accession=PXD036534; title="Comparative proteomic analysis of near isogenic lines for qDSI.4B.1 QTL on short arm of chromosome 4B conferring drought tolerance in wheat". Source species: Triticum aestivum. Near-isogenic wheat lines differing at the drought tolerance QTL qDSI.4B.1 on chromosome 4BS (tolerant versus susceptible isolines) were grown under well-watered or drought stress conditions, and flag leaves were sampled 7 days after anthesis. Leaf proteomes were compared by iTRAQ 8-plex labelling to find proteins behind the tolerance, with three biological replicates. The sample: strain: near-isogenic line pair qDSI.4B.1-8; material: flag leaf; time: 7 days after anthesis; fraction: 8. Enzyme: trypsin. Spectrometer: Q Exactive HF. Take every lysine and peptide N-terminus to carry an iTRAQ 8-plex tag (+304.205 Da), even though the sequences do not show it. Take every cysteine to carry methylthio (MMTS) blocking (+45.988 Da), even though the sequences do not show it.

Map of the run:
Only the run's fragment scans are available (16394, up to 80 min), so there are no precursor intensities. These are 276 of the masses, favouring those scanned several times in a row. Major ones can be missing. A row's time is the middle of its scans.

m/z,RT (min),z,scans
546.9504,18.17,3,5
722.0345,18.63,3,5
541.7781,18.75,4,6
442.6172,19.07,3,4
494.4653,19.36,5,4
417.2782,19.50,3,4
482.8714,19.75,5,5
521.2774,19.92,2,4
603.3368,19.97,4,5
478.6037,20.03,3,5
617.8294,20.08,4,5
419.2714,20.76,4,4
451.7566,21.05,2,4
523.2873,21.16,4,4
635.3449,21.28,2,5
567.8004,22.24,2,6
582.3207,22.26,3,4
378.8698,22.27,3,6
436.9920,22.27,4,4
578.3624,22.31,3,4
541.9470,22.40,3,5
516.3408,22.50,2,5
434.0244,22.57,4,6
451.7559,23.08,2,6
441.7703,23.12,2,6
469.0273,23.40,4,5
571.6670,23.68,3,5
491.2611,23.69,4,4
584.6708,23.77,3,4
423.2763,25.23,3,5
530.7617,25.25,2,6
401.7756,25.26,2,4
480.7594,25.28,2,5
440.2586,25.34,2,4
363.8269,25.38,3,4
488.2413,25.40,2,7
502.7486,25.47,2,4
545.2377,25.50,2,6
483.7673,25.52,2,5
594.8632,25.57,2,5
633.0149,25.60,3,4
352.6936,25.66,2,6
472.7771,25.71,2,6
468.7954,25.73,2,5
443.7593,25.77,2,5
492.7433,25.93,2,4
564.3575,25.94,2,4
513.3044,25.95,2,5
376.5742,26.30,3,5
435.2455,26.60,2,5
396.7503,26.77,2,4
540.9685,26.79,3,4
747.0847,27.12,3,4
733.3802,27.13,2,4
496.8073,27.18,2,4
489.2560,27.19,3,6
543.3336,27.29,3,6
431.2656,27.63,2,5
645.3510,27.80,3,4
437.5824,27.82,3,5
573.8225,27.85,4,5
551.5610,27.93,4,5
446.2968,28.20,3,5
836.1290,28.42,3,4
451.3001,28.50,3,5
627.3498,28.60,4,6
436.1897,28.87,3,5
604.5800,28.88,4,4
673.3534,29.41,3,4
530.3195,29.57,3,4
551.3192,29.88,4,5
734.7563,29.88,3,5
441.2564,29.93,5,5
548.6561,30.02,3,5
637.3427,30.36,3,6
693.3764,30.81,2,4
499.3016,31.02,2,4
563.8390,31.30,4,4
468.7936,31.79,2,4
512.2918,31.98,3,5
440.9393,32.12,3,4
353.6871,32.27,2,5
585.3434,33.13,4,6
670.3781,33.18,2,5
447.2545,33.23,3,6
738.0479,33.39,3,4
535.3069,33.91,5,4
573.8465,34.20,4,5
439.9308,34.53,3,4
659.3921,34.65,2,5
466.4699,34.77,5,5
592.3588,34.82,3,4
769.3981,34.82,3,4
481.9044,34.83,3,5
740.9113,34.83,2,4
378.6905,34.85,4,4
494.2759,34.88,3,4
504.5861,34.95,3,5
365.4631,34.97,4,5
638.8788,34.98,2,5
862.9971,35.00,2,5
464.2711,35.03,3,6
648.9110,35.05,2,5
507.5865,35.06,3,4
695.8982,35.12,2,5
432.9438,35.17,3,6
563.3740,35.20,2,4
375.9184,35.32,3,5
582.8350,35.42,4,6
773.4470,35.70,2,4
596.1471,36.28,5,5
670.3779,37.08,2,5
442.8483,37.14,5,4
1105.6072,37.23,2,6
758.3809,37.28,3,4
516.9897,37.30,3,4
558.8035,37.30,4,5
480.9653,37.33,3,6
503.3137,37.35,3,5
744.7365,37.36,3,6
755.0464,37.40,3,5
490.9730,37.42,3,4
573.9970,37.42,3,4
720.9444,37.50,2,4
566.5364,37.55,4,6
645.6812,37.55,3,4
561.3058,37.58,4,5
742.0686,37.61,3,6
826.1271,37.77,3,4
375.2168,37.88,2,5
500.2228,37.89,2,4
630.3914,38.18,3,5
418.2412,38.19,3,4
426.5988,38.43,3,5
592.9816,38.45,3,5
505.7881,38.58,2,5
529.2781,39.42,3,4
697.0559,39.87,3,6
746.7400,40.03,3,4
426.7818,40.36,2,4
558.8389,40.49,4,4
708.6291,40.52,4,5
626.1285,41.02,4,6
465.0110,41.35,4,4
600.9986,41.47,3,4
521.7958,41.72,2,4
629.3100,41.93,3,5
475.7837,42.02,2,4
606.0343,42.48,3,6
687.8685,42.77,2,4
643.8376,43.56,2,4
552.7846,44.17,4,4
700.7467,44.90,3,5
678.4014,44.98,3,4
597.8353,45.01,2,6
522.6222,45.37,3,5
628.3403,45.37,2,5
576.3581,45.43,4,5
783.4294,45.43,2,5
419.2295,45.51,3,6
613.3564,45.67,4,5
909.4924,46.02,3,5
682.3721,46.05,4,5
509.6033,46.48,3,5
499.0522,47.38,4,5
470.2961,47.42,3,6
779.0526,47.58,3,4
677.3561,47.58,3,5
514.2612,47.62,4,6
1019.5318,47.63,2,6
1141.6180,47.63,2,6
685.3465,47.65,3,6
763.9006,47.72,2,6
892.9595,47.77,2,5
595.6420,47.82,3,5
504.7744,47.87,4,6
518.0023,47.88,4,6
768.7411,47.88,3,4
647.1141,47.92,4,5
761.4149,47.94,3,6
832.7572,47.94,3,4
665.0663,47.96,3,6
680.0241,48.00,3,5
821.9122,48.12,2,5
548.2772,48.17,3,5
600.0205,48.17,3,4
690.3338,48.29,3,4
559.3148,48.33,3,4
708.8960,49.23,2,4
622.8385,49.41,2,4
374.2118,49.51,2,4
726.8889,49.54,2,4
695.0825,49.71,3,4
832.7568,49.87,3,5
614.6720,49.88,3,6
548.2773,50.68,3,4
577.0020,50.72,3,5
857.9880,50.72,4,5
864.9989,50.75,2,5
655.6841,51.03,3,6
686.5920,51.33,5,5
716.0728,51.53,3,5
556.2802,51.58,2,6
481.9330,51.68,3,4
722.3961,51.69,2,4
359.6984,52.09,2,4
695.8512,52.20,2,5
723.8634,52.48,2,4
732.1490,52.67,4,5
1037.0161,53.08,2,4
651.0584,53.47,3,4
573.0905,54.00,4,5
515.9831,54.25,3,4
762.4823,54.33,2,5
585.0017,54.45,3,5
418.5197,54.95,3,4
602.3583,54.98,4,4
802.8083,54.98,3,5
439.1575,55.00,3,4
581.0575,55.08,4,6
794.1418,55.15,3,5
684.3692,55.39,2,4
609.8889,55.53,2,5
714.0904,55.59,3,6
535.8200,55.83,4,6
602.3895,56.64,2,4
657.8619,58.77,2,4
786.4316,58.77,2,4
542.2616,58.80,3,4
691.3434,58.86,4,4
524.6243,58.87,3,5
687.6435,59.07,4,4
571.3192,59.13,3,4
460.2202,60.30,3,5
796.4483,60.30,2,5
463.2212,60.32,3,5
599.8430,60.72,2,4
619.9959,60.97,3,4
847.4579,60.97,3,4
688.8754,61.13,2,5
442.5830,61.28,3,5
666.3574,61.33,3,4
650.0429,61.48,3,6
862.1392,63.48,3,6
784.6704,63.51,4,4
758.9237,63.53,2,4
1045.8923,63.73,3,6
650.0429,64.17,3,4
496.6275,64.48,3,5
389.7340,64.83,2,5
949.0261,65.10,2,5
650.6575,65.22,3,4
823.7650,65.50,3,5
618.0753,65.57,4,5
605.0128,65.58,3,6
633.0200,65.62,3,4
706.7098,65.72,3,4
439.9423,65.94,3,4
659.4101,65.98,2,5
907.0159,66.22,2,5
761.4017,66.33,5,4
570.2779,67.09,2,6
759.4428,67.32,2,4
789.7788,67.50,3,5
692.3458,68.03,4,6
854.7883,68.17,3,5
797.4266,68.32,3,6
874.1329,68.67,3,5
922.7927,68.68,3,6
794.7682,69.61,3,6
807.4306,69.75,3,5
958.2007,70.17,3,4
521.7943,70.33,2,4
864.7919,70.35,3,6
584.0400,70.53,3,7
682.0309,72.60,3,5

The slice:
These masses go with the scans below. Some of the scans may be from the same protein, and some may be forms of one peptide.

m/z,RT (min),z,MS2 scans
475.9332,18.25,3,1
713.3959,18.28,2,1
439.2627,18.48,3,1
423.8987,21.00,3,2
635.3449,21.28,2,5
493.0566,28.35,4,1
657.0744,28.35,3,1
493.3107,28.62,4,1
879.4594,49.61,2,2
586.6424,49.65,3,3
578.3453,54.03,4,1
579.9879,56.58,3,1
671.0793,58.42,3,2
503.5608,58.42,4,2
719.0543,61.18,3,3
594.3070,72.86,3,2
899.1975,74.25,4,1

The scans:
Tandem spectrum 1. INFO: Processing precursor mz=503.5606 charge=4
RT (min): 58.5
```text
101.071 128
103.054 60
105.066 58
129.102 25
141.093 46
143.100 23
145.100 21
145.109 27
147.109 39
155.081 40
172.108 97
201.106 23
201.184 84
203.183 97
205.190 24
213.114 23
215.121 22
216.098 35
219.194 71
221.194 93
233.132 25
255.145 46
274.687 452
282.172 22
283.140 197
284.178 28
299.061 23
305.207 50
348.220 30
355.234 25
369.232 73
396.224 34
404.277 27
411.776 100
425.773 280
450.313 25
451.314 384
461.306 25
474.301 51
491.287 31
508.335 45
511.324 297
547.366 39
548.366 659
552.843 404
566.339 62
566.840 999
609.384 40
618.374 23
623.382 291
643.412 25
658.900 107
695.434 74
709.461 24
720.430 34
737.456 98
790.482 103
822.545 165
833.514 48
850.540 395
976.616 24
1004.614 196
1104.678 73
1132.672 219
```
Assignments: 451.314 -> y1 +K | 548.366 -> y2 +P | 274.687 -> y2^2+ | 695.434 -> y3 +F | 348.220 -> y3^2+ | 461.306 -> b1 +R | 737.456 -> b3 +LY | 369.232 -> b3^2+ | 850.540 -> b4 +I | 425.773 -> b4^2+ | 474.301 -> b5^2+ +P | 1004.614 -> b6 +G | 1132.672 -> b7 +Q | 566.840 -> b7^2+ | 623.382 -> b8^2+ +L | 658.900 -> b9^2+ +A | 720.430 -> b3-NH3 | 833.514 -> b4-NH3 | 709.461 -> a3 | 822.545 -> a4 | 976.616 -> a6 | 1104.678 -> a7 | 155.081 -> PG internal | 283.140 -> PGQ internal | 396.224 -> IPGQ internal | 101.071 -> imm(Q)
Peptide call: RLYIPGQLAFPK
Conf.: very strong
Not ruled out: n/a

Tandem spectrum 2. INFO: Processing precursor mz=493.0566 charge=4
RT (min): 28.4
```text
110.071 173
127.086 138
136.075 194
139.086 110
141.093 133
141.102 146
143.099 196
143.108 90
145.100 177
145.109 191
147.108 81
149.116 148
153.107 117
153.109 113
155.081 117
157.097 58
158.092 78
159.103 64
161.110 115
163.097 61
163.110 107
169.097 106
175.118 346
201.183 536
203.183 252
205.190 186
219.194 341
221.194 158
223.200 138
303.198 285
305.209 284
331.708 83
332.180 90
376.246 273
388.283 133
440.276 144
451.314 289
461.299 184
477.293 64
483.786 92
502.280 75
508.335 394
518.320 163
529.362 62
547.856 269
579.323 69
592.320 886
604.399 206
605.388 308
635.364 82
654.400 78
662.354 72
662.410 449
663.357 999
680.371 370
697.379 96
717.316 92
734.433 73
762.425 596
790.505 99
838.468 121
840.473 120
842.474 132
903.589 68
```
Assignments: 451.314 -> y1 +K | 508.335 -> y2 +G | 605.388 -> y3 +P | 303.198 -> y3^2+ | 662.410 -> y4 +G | 331.708 -> y4^2+ | 547.856 -> y5^2+ +K | 604.399 -> y6^2+ +L | 376.246 -> b1 +A | 477.293 -> b2 +T | 592.320 -> b3 +D | 663.357 -> b4 +A | 762.425 -> b5 +V | 654.400 -> b7^2+ +LK | 635.364 -> a4 | 734.433 -> a5 | 127.086 -> GP-CO internal | 155.081 -> GP internal | 305.209 -> cleaved tag
Peptide call: ATDAVLKGPGK
Conf.: strong
Not ruled out: n/a

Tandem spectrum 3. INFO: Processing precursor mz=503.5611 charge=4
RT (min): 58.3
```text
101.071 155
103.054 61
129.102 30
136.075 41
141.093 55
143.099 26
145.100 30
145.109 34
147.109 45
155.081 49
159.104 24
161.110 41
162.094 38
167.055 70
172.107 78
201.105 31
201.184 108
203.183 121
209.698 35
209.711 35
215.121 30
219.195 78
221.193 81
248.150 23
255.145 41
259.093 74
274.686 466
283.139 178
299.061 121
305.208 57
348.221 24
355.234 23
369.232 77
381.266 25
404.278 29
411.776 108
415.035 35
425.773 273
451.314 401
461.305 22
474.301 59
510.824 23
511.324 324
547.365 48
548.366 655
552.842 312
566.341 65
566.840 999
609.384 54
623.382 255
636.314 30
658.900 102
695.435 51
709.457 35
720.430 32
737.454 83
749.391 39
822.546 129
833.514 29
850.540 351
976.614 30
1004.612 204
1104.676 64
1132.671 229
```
Same precursor as scan 1 and at about the same time. The peaks in common include that scan's b7^2+, b8^2+, b9^2+, y1, y2, y2^2+, y3 and y3^2+.
Assignments: 451.314 -> y1 +K | 548.366 -> y2 +P | 274.686 -> y2^2+ | 695.435 -> y3 +F | 348.221 -> y3^2+ | 737.454 -> b3 +RLY | 369.232 -> b3^2+ | 850.540 -> b4 +I | 425.773 -> b4^2+ | 474.301 -> b5^2+ +P | 1004.612 -> b6 +G | 1132.671 -> b7 +Q | 566.840 -> b7^2+ | 623.382 -> b8^2+ +L | 658.900 -> b9^2+ +A | 720.430 -> b3-NH3 | 833.514 -> b4-NH3 | 709.457 -> a3 | 822.546 -> a4 | 976.614 -> a6 | 1104.676 -> a7 | 155.081 -> PG internal | 283.139 -> PGQ internal | 101.071 -> imm(Q) | 136.075 -> imm(Y)
Peptide call: RLYIPGQLAFPK
Conf.: very strong
Not ruled out: n/a

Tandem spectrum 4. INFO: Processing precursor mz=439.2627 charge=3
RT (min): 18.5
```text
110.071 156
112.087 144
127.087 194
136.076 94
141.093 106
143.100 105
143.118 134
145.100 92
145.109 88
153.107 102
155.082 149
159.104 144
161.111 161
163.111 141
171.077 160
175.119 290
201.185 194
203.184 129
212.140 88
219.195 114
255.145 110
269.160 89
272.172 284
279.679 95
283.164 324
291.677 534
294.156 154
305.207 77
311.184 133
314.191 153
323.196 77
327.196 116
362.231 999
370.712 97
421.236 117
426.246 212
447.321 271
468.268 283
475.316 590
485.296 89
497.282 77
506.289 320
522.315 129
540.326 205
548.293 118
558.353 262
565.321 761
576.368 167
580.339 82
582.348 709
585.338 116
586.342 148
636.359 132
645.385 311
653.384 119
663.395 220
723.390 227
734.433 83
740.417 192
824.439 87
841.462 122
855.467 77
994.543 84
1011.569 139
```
Assignments: 175.119 -> y1 +R | 272.172 -> y2 +P | 485.296 -> y4 +GR | 582.348 -> y5 +P | 291.677 -> y5^2+ | 653.384 -> y6 +A | 327.196 -> y6^2+ | 740.417 -> y7 +S | 370.712 -> y7^2+ | 841.462 -> y8 +T | 421.236 -> y8^2+ | 362.231 -> b1 +G | 475.316 -> b2 +L | 576.368 -> b3 +T | 663.395 -> b4 +S | 734.433 -> b5 +A | 255.145 -> y2-NH3 | 468.268 -> y4-NH3 | 565.321 -> y5-NH3 | 283.164 -> y5-NH3^2+ | 636.359 -> y6-NH3 | 723.390 -> y7-NH3 | 824.439 -> y8-NH3 | 558.353 -> b3-H2O | 645.385 -> b4-H2O | 447.321 -> a2 | 127.087 -> PG-CO internal | 155.082 -> PG internal | 311.184 -> PGR internal | 112.087 -> imm(R-NH3)
Peptide call: GLTSAPGRPR
Conf.: very strong
Not ruled out: n/a

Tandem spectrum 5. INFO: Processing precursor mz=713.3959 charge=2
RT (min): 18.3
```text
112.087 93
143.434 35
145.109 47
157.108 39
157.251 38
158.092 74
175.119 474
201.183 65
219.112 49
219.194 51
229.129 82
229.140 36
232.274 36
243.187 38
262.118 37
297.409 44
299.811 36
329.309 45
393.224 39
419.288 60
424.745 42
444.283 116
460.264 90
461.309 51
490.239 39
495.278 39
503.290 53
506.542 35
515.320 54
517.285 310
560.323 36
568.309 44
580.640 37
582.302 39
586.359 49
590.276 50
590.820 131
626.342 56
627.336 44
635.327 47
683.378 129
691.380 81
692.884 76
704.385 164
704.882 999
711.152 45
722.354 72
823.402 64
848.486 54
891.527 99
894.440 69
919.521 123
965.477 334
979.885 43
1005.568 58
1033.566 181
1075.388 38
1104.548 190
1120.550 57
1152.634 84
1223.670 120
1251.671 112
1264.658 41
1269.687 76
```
Assignments: 175.119 -> y1 +R | 393.224 -> y3 +FA | 635.327 -> y6 +GAN | 722.354 -> y7 +S | 823.402 -> y8 +T | 894.440 -> y9 +A | 965.477 -> y10 +A | 461.309 -> b1 +R | 848.486 -> b6 | 424.745 -> b6^2+ | 919.521 -> b7 +A | 460.264 -> b7^2+ | 1033.566 -> b8 +N | 517.285 -> b8^2+ | 590.820 -> b9^2+ +F | 1251.671 -> b10 +A | 626.342 -> b10^2+ | 157.108 -> y1-H2O | 158.092 -> y1-NH3 | 229.129 -> y2-NH3 | 490.239 -> y4-NH3 | 515.320 -> b2-NH3 | 586.359 -> b3-NH3 | 582.302 -> b9-NH3^2+ | 891.527 -> a7 | 1005.568 -> a8 | 1223.670 -> a10 | 704.385 -> parent-H2O^2+ | 704.882 -> parent-NH3^2+ | 219.112 -> FA internal | 262.118 -> NF internal | 112.087 -> imm(R-NH3)
Peptide call: RAATSGANFAR
Conf.: very strong
Not ruled out: n/a

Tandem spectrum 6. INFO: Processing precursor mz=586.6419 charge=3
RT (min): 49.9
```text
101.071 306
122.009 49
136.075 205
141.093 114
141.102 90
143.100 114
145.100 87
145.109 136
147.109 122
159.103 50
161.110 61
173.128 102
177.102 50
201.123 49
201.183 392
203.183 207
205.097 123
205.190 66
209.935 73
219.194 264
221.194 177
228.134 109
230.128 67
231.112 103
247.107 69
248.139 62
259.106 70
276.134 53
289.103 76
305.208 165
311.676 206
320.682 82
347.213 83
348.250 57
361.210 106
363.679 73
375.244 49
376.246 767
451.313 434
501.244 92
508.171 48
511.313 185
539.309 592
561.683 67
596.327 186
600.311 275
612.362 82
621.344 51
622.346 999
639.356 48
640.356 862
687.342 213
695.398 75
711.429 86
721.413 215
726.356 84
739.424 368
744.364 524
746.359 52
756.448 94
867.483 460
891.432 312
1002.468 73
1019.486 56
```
Assignments: 451.313 -> y1 +K | 600.311 -> y2 +C | 687.342 -> y3 +S | 744.364 -> y4 +G | 891.432 -> y5 +F | 1019.486 -> y6 +Q | 376.246 -> b1 +A | 539.309 -> b2 +Y | 640.356 -> b3 +T | 739.424 -> b4 +V | 867.483 -> b5 +Q | 726.356 -> y4-H2O | 363.679 -> y4-H2O^2+ | 1002.468 -> y6-NH3 | 501.244 -> y6-H2O^2+ | 622.346 -> b3-H2O | 721.413 -> b4-H2O | 348.250 -> a1 | 511.313 -> a2 | 612.362 -> a3 | 711.429 -> a4 | 173.128 -> TV-CO internal | 177.102 -> FG-CO internal | 201.123 -> TV internal | 205.097 -> FG internal | 228.134 -> VQ internal | 248.139 -> QF-CO internal | 276.134 -> QF internal | 101.071 -> imm(Q) | 136.075 -> imm(Y) | 305.208 -> cleaved tag
Peptide call: AYTVQFGSCK
Conf.: very strong
Not ruled out: n/a

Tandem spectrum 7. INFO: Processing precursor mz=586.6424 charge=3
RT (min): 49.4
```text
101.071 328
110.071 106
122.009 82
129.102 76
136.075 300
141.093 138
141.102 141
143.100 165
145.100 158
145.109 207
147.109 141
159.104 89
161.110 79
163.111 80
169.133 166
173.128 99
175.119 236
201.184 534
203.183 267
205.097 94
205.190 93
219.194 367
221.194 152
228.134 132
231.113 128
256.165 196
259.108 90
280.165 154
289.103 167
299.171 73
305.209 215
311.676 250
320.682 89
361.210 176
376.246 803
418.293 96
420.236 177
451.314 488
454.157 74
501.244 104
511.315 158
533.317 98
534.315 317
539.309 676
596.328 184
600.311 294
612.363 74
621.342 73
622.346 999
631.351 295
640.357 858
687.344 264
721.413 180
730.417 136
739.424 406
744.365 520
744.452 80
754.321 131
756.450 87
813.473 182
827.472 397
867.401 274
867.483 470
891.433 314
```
The same precursor as scan 6. The peaks in common include that scan's b3, b4, b5, y1, y2, y3, y4 and y5.
Assignments: 451.314 -> y1 +K | 600.311 -> y2 +C | 687.344 -> y3 +S | 744.365 -> y4 +G | 891.433 -> y5 +F | 376.246 -> b1 +A | 539.309 -> b2 +Y | 640.357 -> b3 +T | 739.424 -> b4 +V | 867.483 -> b5 +Q | 501.244 -> y6-H2O^2+ | 622.346 -> b3-H2O | 721.413 -> b4-H2O | 511.315 -> a2 | 612.363 -> a3 | 205.097 -> FG internal | 228.134 -> VQ internal | 101.071 -> imm(Q) | 136.075 -> imm(Y) | 305.209 -> cleaved tag
Peptide call: AYTVQFGSCK
Conf.: very strong
Not ruled out: n/a

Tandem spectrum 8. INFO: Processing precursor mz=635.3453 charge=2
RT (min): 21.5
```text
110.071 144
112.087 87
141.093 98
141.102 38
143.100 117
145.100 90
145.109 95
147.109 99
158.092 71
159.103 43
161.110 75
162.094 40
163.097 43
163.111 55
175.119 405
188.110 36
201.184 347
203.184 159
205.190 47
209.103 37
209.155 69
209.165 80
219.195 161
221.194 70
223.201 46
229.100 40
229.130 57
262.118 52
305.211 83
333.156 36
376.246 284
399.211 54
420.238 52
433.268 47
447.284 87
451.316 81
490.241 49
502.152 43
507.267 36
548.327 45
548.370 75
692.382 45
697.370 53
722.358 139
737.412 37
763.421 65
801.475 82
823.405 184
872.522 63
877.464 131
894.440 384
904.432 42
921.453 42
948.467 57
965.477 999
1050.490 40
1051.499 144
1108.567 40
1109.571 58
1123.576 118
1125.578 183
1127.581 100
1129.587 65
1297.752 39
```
Relative to scan 5, the neutral mass is about 156.10 Da lighter. Recurring here: scan 5's y1, y7, y8 and y9. Shifted by that mass: that scan's b6 to 692.382 (b5 here), b7 to 763.421 (b6 here), b8 to 877.464 (b7 here).
Assignments: 175.119 -> y1 +R | 507.267 -> y4 +NFA | 722.358 -> y7 +SGA | 823.405 -> y8 +T | 894.440 -> y9 +A | 376.246 -> b1 +A | 447.284 -> b2 +A | 548.327 -> b3 +T | 692.382 -> b5 +SG | 763.421 -> b6 +A | 877.464 -> b7 +N | 158.092 -> y1-NH3 | 229.130 -> y2-NH3 | 490.241 -> y4-NH3 | 333.156 -> ANF internal | 112.087 -> imm(R-NH3) | 305.211 -> cleaved tag
Peptide call: AATSGANFAR
Conf.: very strong
Not ruled out: n/a

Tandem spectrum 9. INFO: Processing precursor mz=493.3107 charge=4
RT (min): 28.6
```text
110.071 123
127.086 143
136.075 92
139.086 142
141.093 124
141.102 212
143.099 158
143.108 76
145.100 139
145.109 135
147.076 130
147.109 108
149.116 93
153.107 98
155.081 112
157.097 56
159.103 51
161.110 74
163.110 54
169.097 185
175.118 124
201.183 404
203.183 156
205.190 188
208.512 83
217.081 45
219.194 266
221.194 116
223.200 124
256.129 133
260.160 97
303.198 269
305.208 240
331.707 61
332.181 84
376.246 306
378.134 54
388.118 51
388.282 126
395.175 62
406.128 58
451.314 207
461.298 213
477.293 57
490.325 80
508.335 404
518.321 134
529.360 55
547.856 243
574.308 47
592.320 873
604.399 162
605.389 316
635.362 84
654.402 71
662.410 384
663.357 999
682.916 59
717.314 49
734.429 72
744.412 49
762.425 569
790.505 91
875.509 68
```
Assignments: 451.314 -> y1 +K | 508.335 -> y2 +G | 605.389 -> y3 +P | 303.198 -> y3^2+ | 662.410 -> y4 +G | 331.707 -> y4^2+ | 547.856 -> y5^2+ +K | 604.399 -> y6^2+ +L | 376.246 -> b1 +A | 477.293 -> b2 +T | 592.320 -> b3 +D | 663.357 -> b4 +A | 762.425 -> b5 +V | 875.509 -> b6 +L | 654.402 -> b7^2+ +K | 682.916 -> b8^2+ +G | 490.325 -> y2-H2O | 574.308 -> b3-H2O | 744.412 -> b5-H2O | 635.362 -> a4 | 734.429 -> a5 | 127.086 -> GP-CO internal | 155.081 -> GP internal | 217.081 -> TD internal | 305.208 -> cleaved tag
Peptide call: ATDAVLKGPGK picked at isotope +1
Conf.: very strong
Not ruled out: n/a

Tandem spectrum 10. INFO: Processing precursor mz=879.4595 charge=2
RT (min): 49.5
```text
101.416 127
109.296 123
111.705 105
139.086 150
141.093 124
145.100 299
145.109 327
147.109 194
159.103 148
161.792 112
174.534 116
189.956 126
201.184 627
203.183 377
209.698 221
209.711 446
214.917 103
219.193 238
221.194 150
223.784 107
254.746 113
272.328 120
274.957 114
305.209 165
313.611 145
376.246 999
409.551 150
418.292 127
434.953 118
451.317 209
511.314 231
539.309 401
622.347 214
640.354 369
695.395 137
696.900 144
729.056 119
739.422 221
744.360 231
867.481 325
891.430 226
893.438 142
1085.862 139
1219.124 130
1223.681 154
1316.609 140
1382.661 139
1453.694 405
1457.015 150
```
Same neutral mass as scan 6, at another charge and at about the same time. The peaks in common include scan 6's b1, b2, b3, b4, b5, y1, y4 and y5.
Assignments: 451.317 -> y1 +K | 744.360 -> y4 +GSC | 891.430 -> y5 +F | 1382.661 -> y9 | 376.246 -> b1 +A | 539.309 -> b2 +Y | 640.354 -> b3 +T | 739.422 -> b4 +V | 867.481 -> b5 +Q | 622.347 -> b3-H2O | 511.314 -> a2 | 305.209 -> cleaved tag
Peptide call: AYTVQFGSCK
Conf.: very strong
Not ruled out: n/a

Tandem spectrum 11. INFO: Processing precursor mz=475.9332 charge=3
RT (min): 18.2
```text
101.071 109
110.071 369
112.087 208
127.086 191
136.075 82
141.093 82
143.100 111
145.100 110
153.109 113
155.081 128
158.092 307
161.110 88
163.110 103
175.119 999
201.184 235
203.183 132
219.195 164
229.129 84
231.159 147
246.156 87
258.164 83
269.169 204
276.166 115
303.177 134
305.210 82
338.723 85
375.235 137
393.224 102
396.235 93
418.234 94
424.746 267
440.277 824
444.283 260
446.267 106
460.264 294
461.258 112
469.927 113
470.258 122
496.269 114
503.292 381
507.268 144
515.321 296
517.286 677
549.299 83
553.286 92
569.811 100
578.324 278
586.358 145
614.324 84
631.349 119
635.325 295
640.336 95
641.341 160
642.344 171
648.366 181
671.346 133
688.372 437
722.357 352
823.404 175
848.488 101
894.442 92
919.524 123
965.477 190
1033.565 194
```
The same neutral mass as scan 5, in a different charge state and at about the same time. Shared peaks include scan 5's b8^2+, y1, y3, y6, y7, y8, y9 and y10.
Assignments: 175.119 -> y1 +R | 246.156 -> y2 +A | 393.224 -> y3 +F | 507.268 -> y4 +N | 635.325 -> y6 +GA | 722.357 -> y7 +S | 823.404 -> y8 +T | 894.442 -> y9 +A | 965.477 -> y10 +A | 231.159 -> b1^2+ +R | 396.235 -> b5^2+ | 848.488 -> b6 +G | 424.746 -> b6^2+ | 919.524 -> b7 +A | 460.264 -> b7^2+ | 1033.565 -> b8 +N | 517.286 -> b8^2+ | 158.092 -> y1-NH3 | 229.129 -> y2-NH3 | 515.321 -> b2-NH3 | 258.164 -> b2-NH3^2+ | 586.358 -> b3-NH3 | 469.927 -> parent-H2O^3+ | 470.258 -> parent-NH3^3+ | 112.087 -> imm(R-NH3) | 305.210 -> cleaved tag
Peptide call: RAATSGANFAR
Conf.: very strong
Not ruled out: n/a

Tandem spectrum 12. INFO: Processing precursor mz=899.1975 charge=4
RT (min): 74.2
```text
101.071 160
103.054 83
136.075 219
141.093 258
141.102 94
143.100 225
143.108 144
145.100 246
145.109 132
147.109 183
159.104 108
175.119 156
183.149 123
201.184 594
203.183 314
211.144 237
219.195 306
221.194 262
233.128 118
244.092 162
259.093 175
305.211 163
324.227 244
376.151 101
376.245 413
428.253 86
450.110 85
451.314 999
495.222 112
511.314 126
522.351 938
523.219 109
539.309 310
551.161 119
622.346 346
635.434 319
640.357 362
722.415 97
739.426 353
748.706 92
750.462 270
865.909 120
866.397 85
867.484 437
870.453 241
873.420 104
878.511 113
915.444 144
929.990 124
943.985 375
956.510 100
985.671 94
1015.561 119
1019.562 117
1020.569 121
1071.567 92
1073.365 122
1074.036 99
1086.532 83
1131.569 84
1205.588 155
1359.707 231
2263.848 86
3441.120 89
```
Against scan 7, the neutral mass is about 1835.86 Da heavier. The peaks in common include scan 7's b1, b2, b3, b4, b5 and y1.
Assignments: 451.314 -> y1 +K | 522.351 -> y2 +A | 635.434 -> y3 +L | 750.462 -> y4 +D | 878.511 -> y5 +Q | 376.245 -> b1 +A | 539.309 -> b2 +Y | 640.357 -> b3 +T | 739.426 -> b4 +V | 867.484 -> b5 +Q | 1071.567 -> b7 +FG | 870.453 -> b10^2+ +SCK | 943.985 -> b11^2+ +F | 1074.036 -> b13^2+ +PY | 1131.569 -> b14^2+ +N[+0.9840] | 622.346 -> b3-H2O | 511.314 -> a2 | 244.092 -> QD internal | 450.110 -> GCQD internal | 101.071 -> imm(Q) | 136.075 -> imm(Y) | 305.211 -> cleaved tag
Peptide call: AYTVQFGSCKFPYN[+0.9840]FTGCQDLAK
Conf.: moderate
Not ruled out: AYTVQFGSCKFPYNFTGCQDLAK picked at isotope +1 (very weak)

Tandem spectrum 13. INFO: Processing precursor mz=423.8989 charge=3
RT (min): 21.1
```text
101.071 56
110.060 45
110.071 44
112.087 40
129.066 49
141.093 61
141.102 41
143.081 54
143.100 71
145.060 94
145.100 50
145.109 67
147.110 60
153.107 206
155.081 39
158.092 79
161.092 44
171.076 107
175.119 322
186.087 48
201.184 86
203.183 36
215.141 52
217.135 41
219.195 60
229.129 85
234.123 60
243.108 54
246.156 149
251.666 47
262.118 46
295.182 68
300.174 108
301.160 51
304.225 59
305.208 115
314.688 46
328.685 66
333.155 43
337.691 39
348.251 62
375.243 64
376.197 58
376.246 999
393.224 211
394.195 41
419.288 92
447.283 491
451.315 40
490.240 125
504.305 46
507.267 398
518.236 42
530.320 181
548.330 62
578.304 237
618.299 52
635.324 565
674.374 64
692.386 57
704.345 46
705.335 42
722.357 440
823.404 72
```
Same neutral mass as scan 8, in a different charge state and at about the same time. Recurring here: that scan's b1, b2, b3, b5, y1, y4, y7 and y8.
Assignments: 175.119 -> y1 +R | 246.156 -> y2 +A | 393.224 -> y3 +F | 507.267 -> y4 +N | 578.304 -> y5 +A | 635.324 -> y6 +G | 722.357 -> y7 +S | 823.404 -> y8 +T | 376.246 -> b1 +A | 447.283 -> b2 +A | 548.330 -> b3 +T | 692.386 -> b5 +SG | 158.092 -> y1-NH3 | 229.129 -> y2-NH3 | 376.197 -> y3-NH3 | 490.240 -> y4-NH3 | 618.299 -> y6-NH3 | 704.345 -> y7-H2O | 705.335 -> y7-NH3 | 530.320 -> b3-H2O | 674.374 -> b5-H2O | 348.251 -> a1 | 419.288 -> a2 | 101.071 -> GA-CO internal | 129.066 -> GA internal | 145.060 -> SG internal | 186.087 -> AN internal | 234.123 -> NF-CO internal | 243.108 -> GAN internal | 262.118 -> NF internal | 333.155 -> ANF internal | 112.087 -> imm(R-NH3)
Peptide call: AATSGANFAR
Conf.: very strong
Not ruled out: n/a

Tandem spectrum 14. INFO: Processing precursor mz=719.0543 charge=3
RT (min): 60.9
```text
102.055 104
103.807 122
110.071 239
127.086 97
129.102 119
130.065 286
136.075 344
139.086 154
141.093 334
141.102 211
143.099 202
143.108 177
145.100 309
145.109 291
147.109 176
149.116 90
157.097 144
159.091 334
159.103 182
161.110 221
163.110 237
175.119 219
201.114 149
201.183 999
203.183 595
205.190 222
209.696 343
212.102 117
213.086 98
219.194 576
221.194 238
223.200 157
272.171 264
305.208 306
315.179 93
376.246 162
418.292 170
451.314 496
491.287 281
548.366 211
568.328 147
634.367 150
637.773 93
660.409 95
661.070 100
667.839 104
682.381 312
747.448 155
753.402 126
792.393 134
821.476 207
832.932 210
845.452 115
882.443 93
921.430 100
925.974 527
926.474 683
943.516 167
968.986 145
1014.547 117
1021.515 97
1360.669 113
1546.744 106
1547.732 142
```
Assignments: 451.314 -> y1 +K | 821.476 -> y4 +PSW | 568.328 -> y7^2+ +SAR | 682.381 -> y9^2+ +EV | 832.932 -> y11^2+ +WD | 491.287 -> b1 +W | 792.393 -> b3 +WD | 921.430 -> b4 +E | 667.839 -> b8^2+ | 102.055 -> imm(E) | 159.091 -> imm(W) | 305.208 -> cleaved tag
Peptide call: WWDEVSARPSWK
Conf.: moderate
Not ruled out: n/a

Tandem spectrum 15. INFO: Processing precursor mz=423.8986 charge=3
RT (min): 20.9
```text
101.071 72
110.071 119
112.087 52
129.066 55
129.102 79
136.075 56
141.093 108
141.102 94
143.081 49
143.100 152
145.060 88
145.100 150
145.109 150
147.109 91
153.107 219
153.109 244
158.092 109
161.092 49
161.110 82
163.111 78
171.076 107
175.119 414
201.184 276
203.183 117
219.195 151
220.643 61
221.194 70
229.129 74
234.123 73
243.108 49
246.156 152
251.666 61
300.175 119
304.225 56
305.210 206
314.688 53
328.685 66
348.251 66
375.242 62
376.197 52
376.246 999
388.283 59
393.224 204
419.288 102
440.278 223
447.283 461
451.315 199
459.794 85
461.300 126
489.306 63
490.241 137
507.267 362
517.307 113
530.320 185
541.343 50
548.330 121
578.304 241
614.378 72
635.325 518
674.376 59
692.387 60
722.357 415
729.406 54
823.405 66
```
The same precursor as scan 13 and at about the same time. Shared peaks include scan 13's y1, y2, y3, y4, y5, y6, y7 and y8.
Assignments: 175.119 -> y1 +R | 246.156 -> y2 +A | 393.224 -> y3 +F | 507.267 -> y4 +N | 578.304 -> y5 +A | 635.325 -> y6 +G | 722.357 -> y7 +S | 823.405 -> y8 +T | 376.246 -> b1 +A | 447.283 -> b2 +A | 548.330 -> b3 +T | 692.387 -> b5 +SG | 158.092 -> y1-NH3 | 229.129 -> y2-NH3 | 376.197 -> y3-NH3 | 490.241 -> y4-NH3 | 530.320 -> b3-H2O | 674.376 -> b5-H2O | 348.251 -> a1 | 419.288 -> a2 | 101.071 -> GA-CO internal | 129.066 -> GA internal | 145.060 -> SG internal | 243.108 -> GAN internal | 112.087 -> imm(R-NH3) | 305.210 -> cleaved tag
Peptide call: AATSGANFAR
Conf.: very strong
Not ruled out: n/a

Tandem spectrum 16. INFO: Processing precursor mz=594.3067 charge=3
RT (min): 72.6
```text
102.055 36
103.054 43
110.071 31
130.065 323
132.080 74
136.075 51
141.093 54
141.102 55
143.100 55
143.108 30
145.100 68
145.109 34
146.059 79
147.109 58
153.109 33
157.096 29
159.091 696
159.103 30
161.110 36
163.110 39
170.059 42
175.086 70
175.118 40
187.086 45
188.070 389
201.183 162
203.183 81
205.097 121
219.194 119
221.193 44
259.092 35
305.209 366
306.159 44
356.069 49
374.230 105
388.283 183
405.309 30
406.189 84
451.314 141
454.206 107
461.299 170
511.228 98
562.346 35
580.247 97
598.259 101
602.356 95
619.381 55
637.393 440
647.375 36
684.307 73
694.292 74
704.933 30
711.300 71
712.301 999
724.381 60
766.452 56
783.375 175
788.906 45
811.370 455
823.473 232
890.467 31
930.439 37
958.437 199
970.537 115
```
Assignments: 205.097 -> y1 +W | 637.393 -> y2 +K | 823.473 -> y3 +W | 970.537 -> y4 +F | 454.206 -> b1 +C | 511.228 -> b2 +G | 598.259 -> b3 +S | 712.301 -> b4 +N | 811.370 -> b5 +V | 958.437 -> b6 +F | 788.906 -> b8^2+ +WK | 187.086 -> y1-H2O | 619.381 -> y2-H2O | 580.247 -> b3-H2O | 694.292 -> b4-H2O | 684.307 -> a4 | 783.375 -> a5 | 930.439 -> a6 | 766.452 -> FWK internal | 159.091 -> imm(W) | 305.209 -> cleaved tag
Peptide call: CGSNVFWKW
Conf.: very strong
Not ruled out: n/a

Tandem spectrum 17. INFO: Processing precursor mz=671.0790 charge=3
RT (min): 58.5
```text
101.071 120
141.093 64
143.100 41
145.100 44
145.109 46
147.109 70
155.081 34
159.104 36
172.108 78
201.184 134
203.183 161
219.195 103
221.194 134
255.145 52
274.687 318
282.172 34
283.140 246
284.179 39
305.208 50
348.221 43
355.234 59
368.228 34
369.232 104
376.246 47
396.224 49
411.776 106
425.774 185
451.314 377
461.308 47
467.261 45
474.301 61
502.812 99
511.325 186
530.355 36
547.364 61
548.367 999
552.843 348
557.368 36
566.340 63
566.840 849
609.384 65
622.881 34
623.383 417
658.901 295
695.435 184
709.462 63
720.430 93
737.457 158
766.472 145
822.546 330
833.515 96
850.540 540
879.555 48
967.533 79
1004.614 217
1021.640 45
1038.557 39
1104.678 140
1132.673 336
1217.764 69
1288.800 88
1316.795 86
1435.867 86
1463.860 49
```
The same neutral mass as scan 3, in a different charge state and at about the same time. Shared peaks include that scan's b7^2+, b8^2+, b9^2+, y1, y2, y2^2+, y3 and y3^2+.
Assignments: 451.314 -> y1 +K | 548.367 -> y2 +P | 274.687 -> y2^2+ | 695.435 -> y3 +F | 348.221 -> y3^2+ | 766.472 -> y4 +A | 879.555 -> y5 +L | 461.308 -> b1 +R | 737.457 -> b3 +LY | 369.232 -> b3^2+ | 850.540 -> b4 +I | 425.774 -> b4^2+ | 474.301 -> b5^2+ +P | 1004.614 -> b6 +G | 502.812 -> b6^2+ | 1132.673 -> b7 +Q | 566.840 -> b7^2+ | 623.383 -> b8^2+ +L | 1316.795 -> b9 +A | 658.901 -> b9^2+ | 1463.860 -> b10 +F | 530.355 -> y2-H2O | 557.368 -> b2-NH3 | 720.430 -> b3-NH3 | 833.515 -> b4-NH3 | 709.462 -> a3 | 822.546 -> a4 | 1104.678 -> a7 | 1288.800 -> a9 | 1435.867 -> a10 | 155.081 -> PG internal | 283.140 -> PGQ internal | 396.224 -> IPGQ internal | 467.261 -> PGQLA internal | 101.071 -> imm(Q)
Peptide call: RLYIPGQLAFPK
Conf.: very strong
Not ruled out: n/a

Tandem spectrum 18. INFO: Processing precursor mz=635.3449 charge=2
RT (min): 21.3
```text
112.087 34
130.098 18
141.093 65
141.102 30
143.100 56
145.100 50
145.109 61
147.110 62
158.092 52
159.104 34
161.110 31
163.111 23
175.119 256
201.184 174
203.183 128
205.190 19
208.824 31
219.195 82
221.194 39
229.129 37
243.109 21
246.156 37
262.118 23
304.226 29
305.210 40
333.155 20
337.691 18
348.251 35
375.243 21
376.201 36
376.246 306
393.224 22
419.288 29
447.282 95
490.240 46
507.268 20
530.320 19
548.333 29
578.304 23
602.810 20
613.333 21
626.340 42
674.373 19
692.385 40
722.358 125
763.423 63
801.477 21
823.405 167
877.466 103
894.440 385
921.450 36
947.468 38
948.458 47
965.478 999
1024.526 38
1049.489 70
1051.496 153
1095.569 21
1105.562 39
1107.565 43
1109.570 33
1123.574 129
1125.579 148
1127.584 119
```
Same neutral mass as scan 13, at another charge and at about the same time. The peaks in common include that scan's b5, y1, y2, y3, y4, y5, y7 and y8.
Assignments: 175.119 -> y1 +R | 246.156 -> y2 +A | 393.224 -> y3 +F | 507.268 -> y4 +N | 578.304 -> y5 +A | 722.358 -> y7 +SG | 823.405 -> y8 +T | 894.440 -> y9 +A | 376.246 -> b1 +A | 447.282 -> b2 +A | 548.333 -> b3 +T | 692.385 -> b5 +SG | 763.423 -> b6 +A | 877.466 -> b7 +N | 1024.526 -> b8 +F | 1095.569 -> b9 +A | 158.092 -> y1-NH3 | 229.129 -> y2-NH3 | 376.201 -> y3-NH3 | 490.240 -> y4-NH3 | 530.320 -> b3-H2O | 674.373 -> b5-H2O | 348.251 -> a1 | 419.288 -> a2 | 626.340 -> parent-H2O^2+ | 243.109 -> GAN internal | 262.118 -> NF internal | 333.155 -> ANF internal | 112.087 -> imm(R-NH3) | 305.210 -> cleaved tag
Peptide call: AATSGANFAR
Conf.: very strong
Not ruled out: n/a

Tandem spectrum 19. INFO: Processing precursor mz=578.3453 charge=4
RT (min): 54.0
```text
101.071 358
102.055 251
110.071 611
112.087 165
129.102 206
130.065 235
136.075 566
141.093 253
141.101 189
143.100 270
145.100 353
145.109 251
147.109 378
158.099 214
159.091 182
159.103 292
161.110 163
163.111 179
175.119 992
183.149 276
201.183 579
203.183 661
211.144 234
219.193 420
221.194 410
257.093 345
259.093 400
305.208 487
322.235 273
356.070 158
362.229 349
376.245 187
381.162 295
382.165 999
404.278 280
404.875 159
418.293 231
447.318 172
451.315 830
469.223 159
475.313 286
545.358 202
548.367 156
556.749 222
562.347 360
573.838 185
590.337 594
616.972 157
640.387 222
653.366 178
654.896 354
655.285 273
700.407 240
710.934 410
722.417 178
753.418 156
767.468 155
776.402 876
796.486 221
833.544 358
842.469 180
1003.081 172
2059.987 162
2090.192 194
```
Assignments: 175.119 -> y1 +R | 545.358 -> y7^2+ | 710.934 -> y10^2+ +LSM | 767.468 -> y11^2+ +I | 362.229 -> b1 +G | 475.313 -> b2 +L | 590.337 -> b3 +D | 776.402 -> b5 +EG | 640.387 -> y6-NH3 | 447.318 -> a2 | 562.347 -> a3 | 573.838 -> parent-NH3^4+ | 102.055 -> imm(E) | 112.087 -> imm(R-NH3) | 305.208 -> cleaved tag
Peptide call: GLDEGILSMKVGGLRR picked at isotope +1
Conf.: strong
Not ruled out: n/a

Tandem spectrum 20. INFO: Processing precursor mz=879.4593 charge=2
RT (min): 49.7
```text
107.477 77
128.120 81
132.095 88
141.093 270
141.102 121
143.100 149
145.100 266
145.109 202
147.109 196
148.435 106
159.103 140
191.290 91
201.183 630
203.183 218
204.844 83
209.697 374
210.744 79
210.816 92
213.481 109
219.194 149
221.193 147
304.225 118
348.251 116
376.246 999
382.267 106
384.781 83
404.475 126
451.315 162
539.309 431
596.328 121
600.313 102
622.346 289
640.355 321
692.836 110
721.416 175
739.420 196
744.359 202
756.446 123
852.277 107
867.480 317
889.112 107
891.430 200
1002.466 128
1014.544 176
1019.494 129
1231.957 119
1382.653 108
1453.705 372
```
Same neutral mass as scan 6, at another charge and at about the same time. The peaks in common include scan 6's b3, b4, b5, y1, y2, y4, y5 and y6.
Assignments: 451.315 -> y1 +K | 600.313 -> y2 +C | 744.359 -> y4 +GS | 891.430 -> y5 +F | 1019.494 -> y6 +Q | 1382.653 -> y9 +YTV | 376.246 -> b1 +A | 539.309 -> b2 +Y | 640.355 -> b3 +T | 739.420 -> b4 +V | 867.480 -> b5 +Q | 1014.544 -> b6 +F | 1002.466 -> y6-NH3 | 622.346 -> b3-H2O | 721.416 -> b4-H2O | 348.251 -> a1
Peptide call: AYTVQFGSCK
Conf.: very strong
Not ruled out: n/a

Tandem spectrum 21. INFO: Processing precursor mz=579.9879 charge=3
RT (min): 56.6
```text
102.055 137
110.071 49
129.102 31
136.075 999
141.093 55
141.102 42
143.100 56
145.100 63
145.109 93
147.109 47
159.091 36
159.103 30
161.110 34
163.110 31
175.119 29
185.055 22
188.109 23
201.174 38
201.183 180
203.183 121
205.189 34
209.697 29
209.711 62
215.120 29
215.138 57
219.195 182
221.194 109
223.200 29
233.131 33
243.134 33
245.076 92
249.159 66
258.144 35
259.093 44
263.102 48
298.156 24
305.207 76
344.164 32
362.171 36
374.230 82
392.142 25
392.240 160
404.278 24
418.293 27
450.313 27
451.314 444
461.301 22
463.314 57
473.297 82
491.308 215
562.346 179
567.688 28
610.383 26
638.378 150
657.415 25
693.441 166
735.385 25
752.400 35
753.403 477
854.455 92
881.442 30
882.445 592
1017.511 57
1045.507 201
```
Assignments: 451.314 -> y1 +K | 693.441 -> y3 +LE | 392.240 -> b1 +S | 491.308 -> b2 +V | 638.378 -> b3 +F | 753.403 -> b4 +D | 882.445 -> b5 +E | 1045.507 -> b6 +Y | 562.346 -> y2-H2O | 473.297 -> b2-H2O | 463.314 -> a2 | 610.383 -> a3 | 854.455 -> a5 | 1017.511 -> a6 | 215.138 -> LE-CO internal | 243.134 -> LE internal | 245.076 -> DE internal | 263.102 -> FD internal | 362.171 -> VFD internal | 392.142 -> FDE internal | 102.055 -> imm(E) | 136.075 -> imm(Y)
Peptide call: SVFDEYLEK
Conf.: very strong
Not ruled out: n/a

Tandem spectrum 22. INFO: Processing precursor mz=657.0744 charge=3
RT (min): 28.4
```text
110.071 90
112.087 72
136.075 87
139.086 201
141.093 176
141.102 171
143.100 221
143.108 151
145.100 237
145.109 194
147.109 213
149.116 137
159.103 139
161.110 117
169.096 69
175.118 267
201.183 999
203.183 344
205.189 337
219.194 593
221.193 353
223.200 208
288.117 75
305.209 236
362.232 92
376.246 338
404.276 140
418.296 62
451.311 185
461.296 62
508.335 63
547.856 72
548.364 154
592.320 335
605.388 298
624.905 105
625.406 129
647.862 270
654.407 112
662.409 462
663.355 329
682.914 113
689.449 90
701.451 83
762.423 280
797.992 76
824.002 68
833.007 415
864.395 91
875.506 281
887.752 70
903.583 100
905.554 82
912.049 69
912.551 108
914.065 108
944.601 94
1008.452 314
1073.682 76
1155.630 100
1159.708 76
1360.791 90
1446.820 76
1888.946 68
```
Same neutral mass as scan 2, in a different charge state and at about the same time. Recurring here: scan 2's b4, b5, b7^2+, y1, y2, y3, y4 and y5^2+.
Assignments: 451.311 -> y1 +K | 508.335 -> y2 +G | 605.388 -> y3 +P | 662.409 -> y4 +G | 547.856 -> y5^2+ +K | 689.449 -> y8^2+ +AVL | 376.246 -> b1 +A | 592.320 -> b3 +TD | 663.355 -> b4 +A | 762.423 -> b5 +V | 875.506 -> b6 +L | 654.407 -> b7^2+ +K | 682.914 -> b8^2+ +G | 288.117 -> TDA internal | 305.209 -> cleaved tag
Peptide call: ATDAVLKGPGK
Conf.: very strong
Not ruled out: n/a

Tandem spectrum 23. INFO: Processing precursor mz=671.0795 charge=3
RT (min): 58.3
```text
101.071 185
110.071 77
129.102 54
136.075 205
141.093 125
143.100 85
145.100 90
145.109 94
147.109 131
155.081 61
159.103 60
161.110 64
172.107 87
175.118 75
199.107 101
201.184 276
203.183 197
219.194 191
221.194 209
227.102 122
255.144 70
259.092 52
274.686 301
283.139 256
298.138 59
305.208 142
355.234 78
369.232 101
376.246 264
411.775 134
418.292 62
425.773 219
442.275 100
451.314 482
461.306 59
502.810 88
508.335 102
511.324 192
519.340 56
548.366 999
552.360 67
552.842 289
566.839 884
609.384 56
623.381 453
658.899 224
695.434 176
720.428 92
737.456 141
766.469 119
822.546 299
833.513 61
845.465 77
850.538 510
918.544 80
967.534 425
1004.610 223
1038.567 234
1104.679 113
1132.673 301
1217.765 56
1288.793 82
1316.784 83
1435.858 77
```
Same neutral mass as scan 3, in a different charge state and at about the same time. Shared peaks include that scan's b7, b7^2+, b8^2+, b9^2+, y1, y2, y2^2+ and y3.
Assignments: 451.314 -> y1 +K | 548.366 -> y2 +P | 274.686 -> y2^2+ | 695.434 -> y3 +F | 766.469 -> y4 +A | 461.306 -> b1 +R | 737.456 -> b3 +LY | 369.232 -> b3^2+ | 850.538 -> b4 +I | 425.773 -> b4^2+ | 1004.610 -> b6 +PG | 502.810 -> b6^2+ | 1132.673 -> b7 +Q | 566.839 -> b7^2+ | 623.381 -> b8^2+ +L | 1316.784 -> b9 +A | 658.899 -> b9^2+ | 720.428 -> b3-NH3 | 833.513 -> b4-NH3 | 822.546 -> a4 | 1104.679 -> a7 | 1288.793 -> a9 | 155.081 -> PG internal | 283.139 -> PGQ internal | 101.071 -> imm(Q) | 136.075 -> imm(Y) | 305.208 -> cleaved tag
Peptide call: RLYIPGQLAFPK
Conf.: very strong
Not ruled out: n/a

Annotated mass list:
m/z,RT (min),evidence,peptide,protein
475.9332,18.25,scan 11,RAATSGANFAR,"Photosystem I reaction center subunit N, chloroplastic (A0A9R1EPY3)"
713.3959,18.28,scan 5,RAATSGANFAR,"Photosystem I reaction center subunit N, chloroplastic (A0A9R1EPY3)"
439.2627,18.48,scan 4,GLTSAPGRPR,peptidylprolyl isomerase (A0A9R1MK68)
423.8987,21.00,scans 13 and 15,AATSGANFAR,"Photosystem I reaction center subunit N, chloroplastic (A0A9R1EPY3)"
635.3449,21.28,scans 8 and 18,AATSGANFAR,"Photosystem I reaction center subunit N, chloroplastic (A0A9R1EPY3)"
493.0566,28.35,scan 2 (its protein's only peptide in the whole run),ATDAVLKGPGK,Isocitrate dehydrogenase [NADP] (A0A3B6GTN3) (rests on one peptide)
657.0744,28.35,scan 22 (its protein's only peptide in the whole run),ATDAVLKGPGK,Isocitrate dehydrogenase [NADP] (A0A3B6GTN3) (rests on one peptide)
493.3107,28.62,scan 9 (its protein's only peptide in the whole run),ATDAVLKGPGK picked at isotope +1,Isocitrate dehydrogenase [NADP] (A0A3B6GTN3) (rests on one peptide)
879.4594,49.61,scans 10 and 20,AYTVQFGSCK,"Photosystem I reaction center subunit N, chloroplastic (A0A9R1EPY3)"
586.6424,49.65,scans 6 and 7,AYTVQFGSCK,"Photosystem I reaction center subunit N, chloroplastic (A0A9R1EPY3)"
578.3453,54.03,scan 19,GLDEGILSMKVGGLRR picked at isotope +1,peptidylprolyl isomerase (A0A9R1MK68)
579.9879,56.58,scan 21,SVFDEYLEK,"Photosystem I reaction center subunit N, chloroplastic (A0A9R1EPY3)"
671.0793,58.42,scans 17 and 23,RLYIPGQLAFPK,peptidylprolyl isomerase (A0A9R1MK68)
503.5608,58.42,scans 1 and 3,RLYIPGQLAFPK,peptidylprolyl isomerase (A0A9R1MK68)
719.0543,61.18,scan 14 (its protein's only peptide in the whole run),WWDEVSARPSWK (uncertain),"glutathione transferase (A0A3B6JQR7), if the peptide is right (rests on one peptide)"
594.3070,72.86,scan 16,CGSNVFWKW,"Photosystem I reaction center subunit N, chloroplastic (A0A9R1EPY3)"
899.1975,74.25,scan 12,AYTVQFGSCKFPYN[+0.9840]FTGCQDLAK (uncertain),"Photosystem I reaction center subunit N, chloroplastic (A0A9R1EPY3)"

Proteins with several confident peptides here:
- Scans 1, 3, 4, 17, 19 and 23: 3 peptides of peptidylprolyl isomerase (CFC21_109111, A0A9R1MK68). These scans cover residues 176-212 of its 235 residues.
- Scans 5, 6, 7, 8, 10, 11, 12, 13, 15, 16, 18, 20 and 21: 6 peptides of Photosystem I reaction center subunit N, chloroplastic (CAMPLR22A2D_LOCUS1000, A0A9R1EPY3). These scans cover residues 61-69, 81-114 and 137-145 of its 145 residues.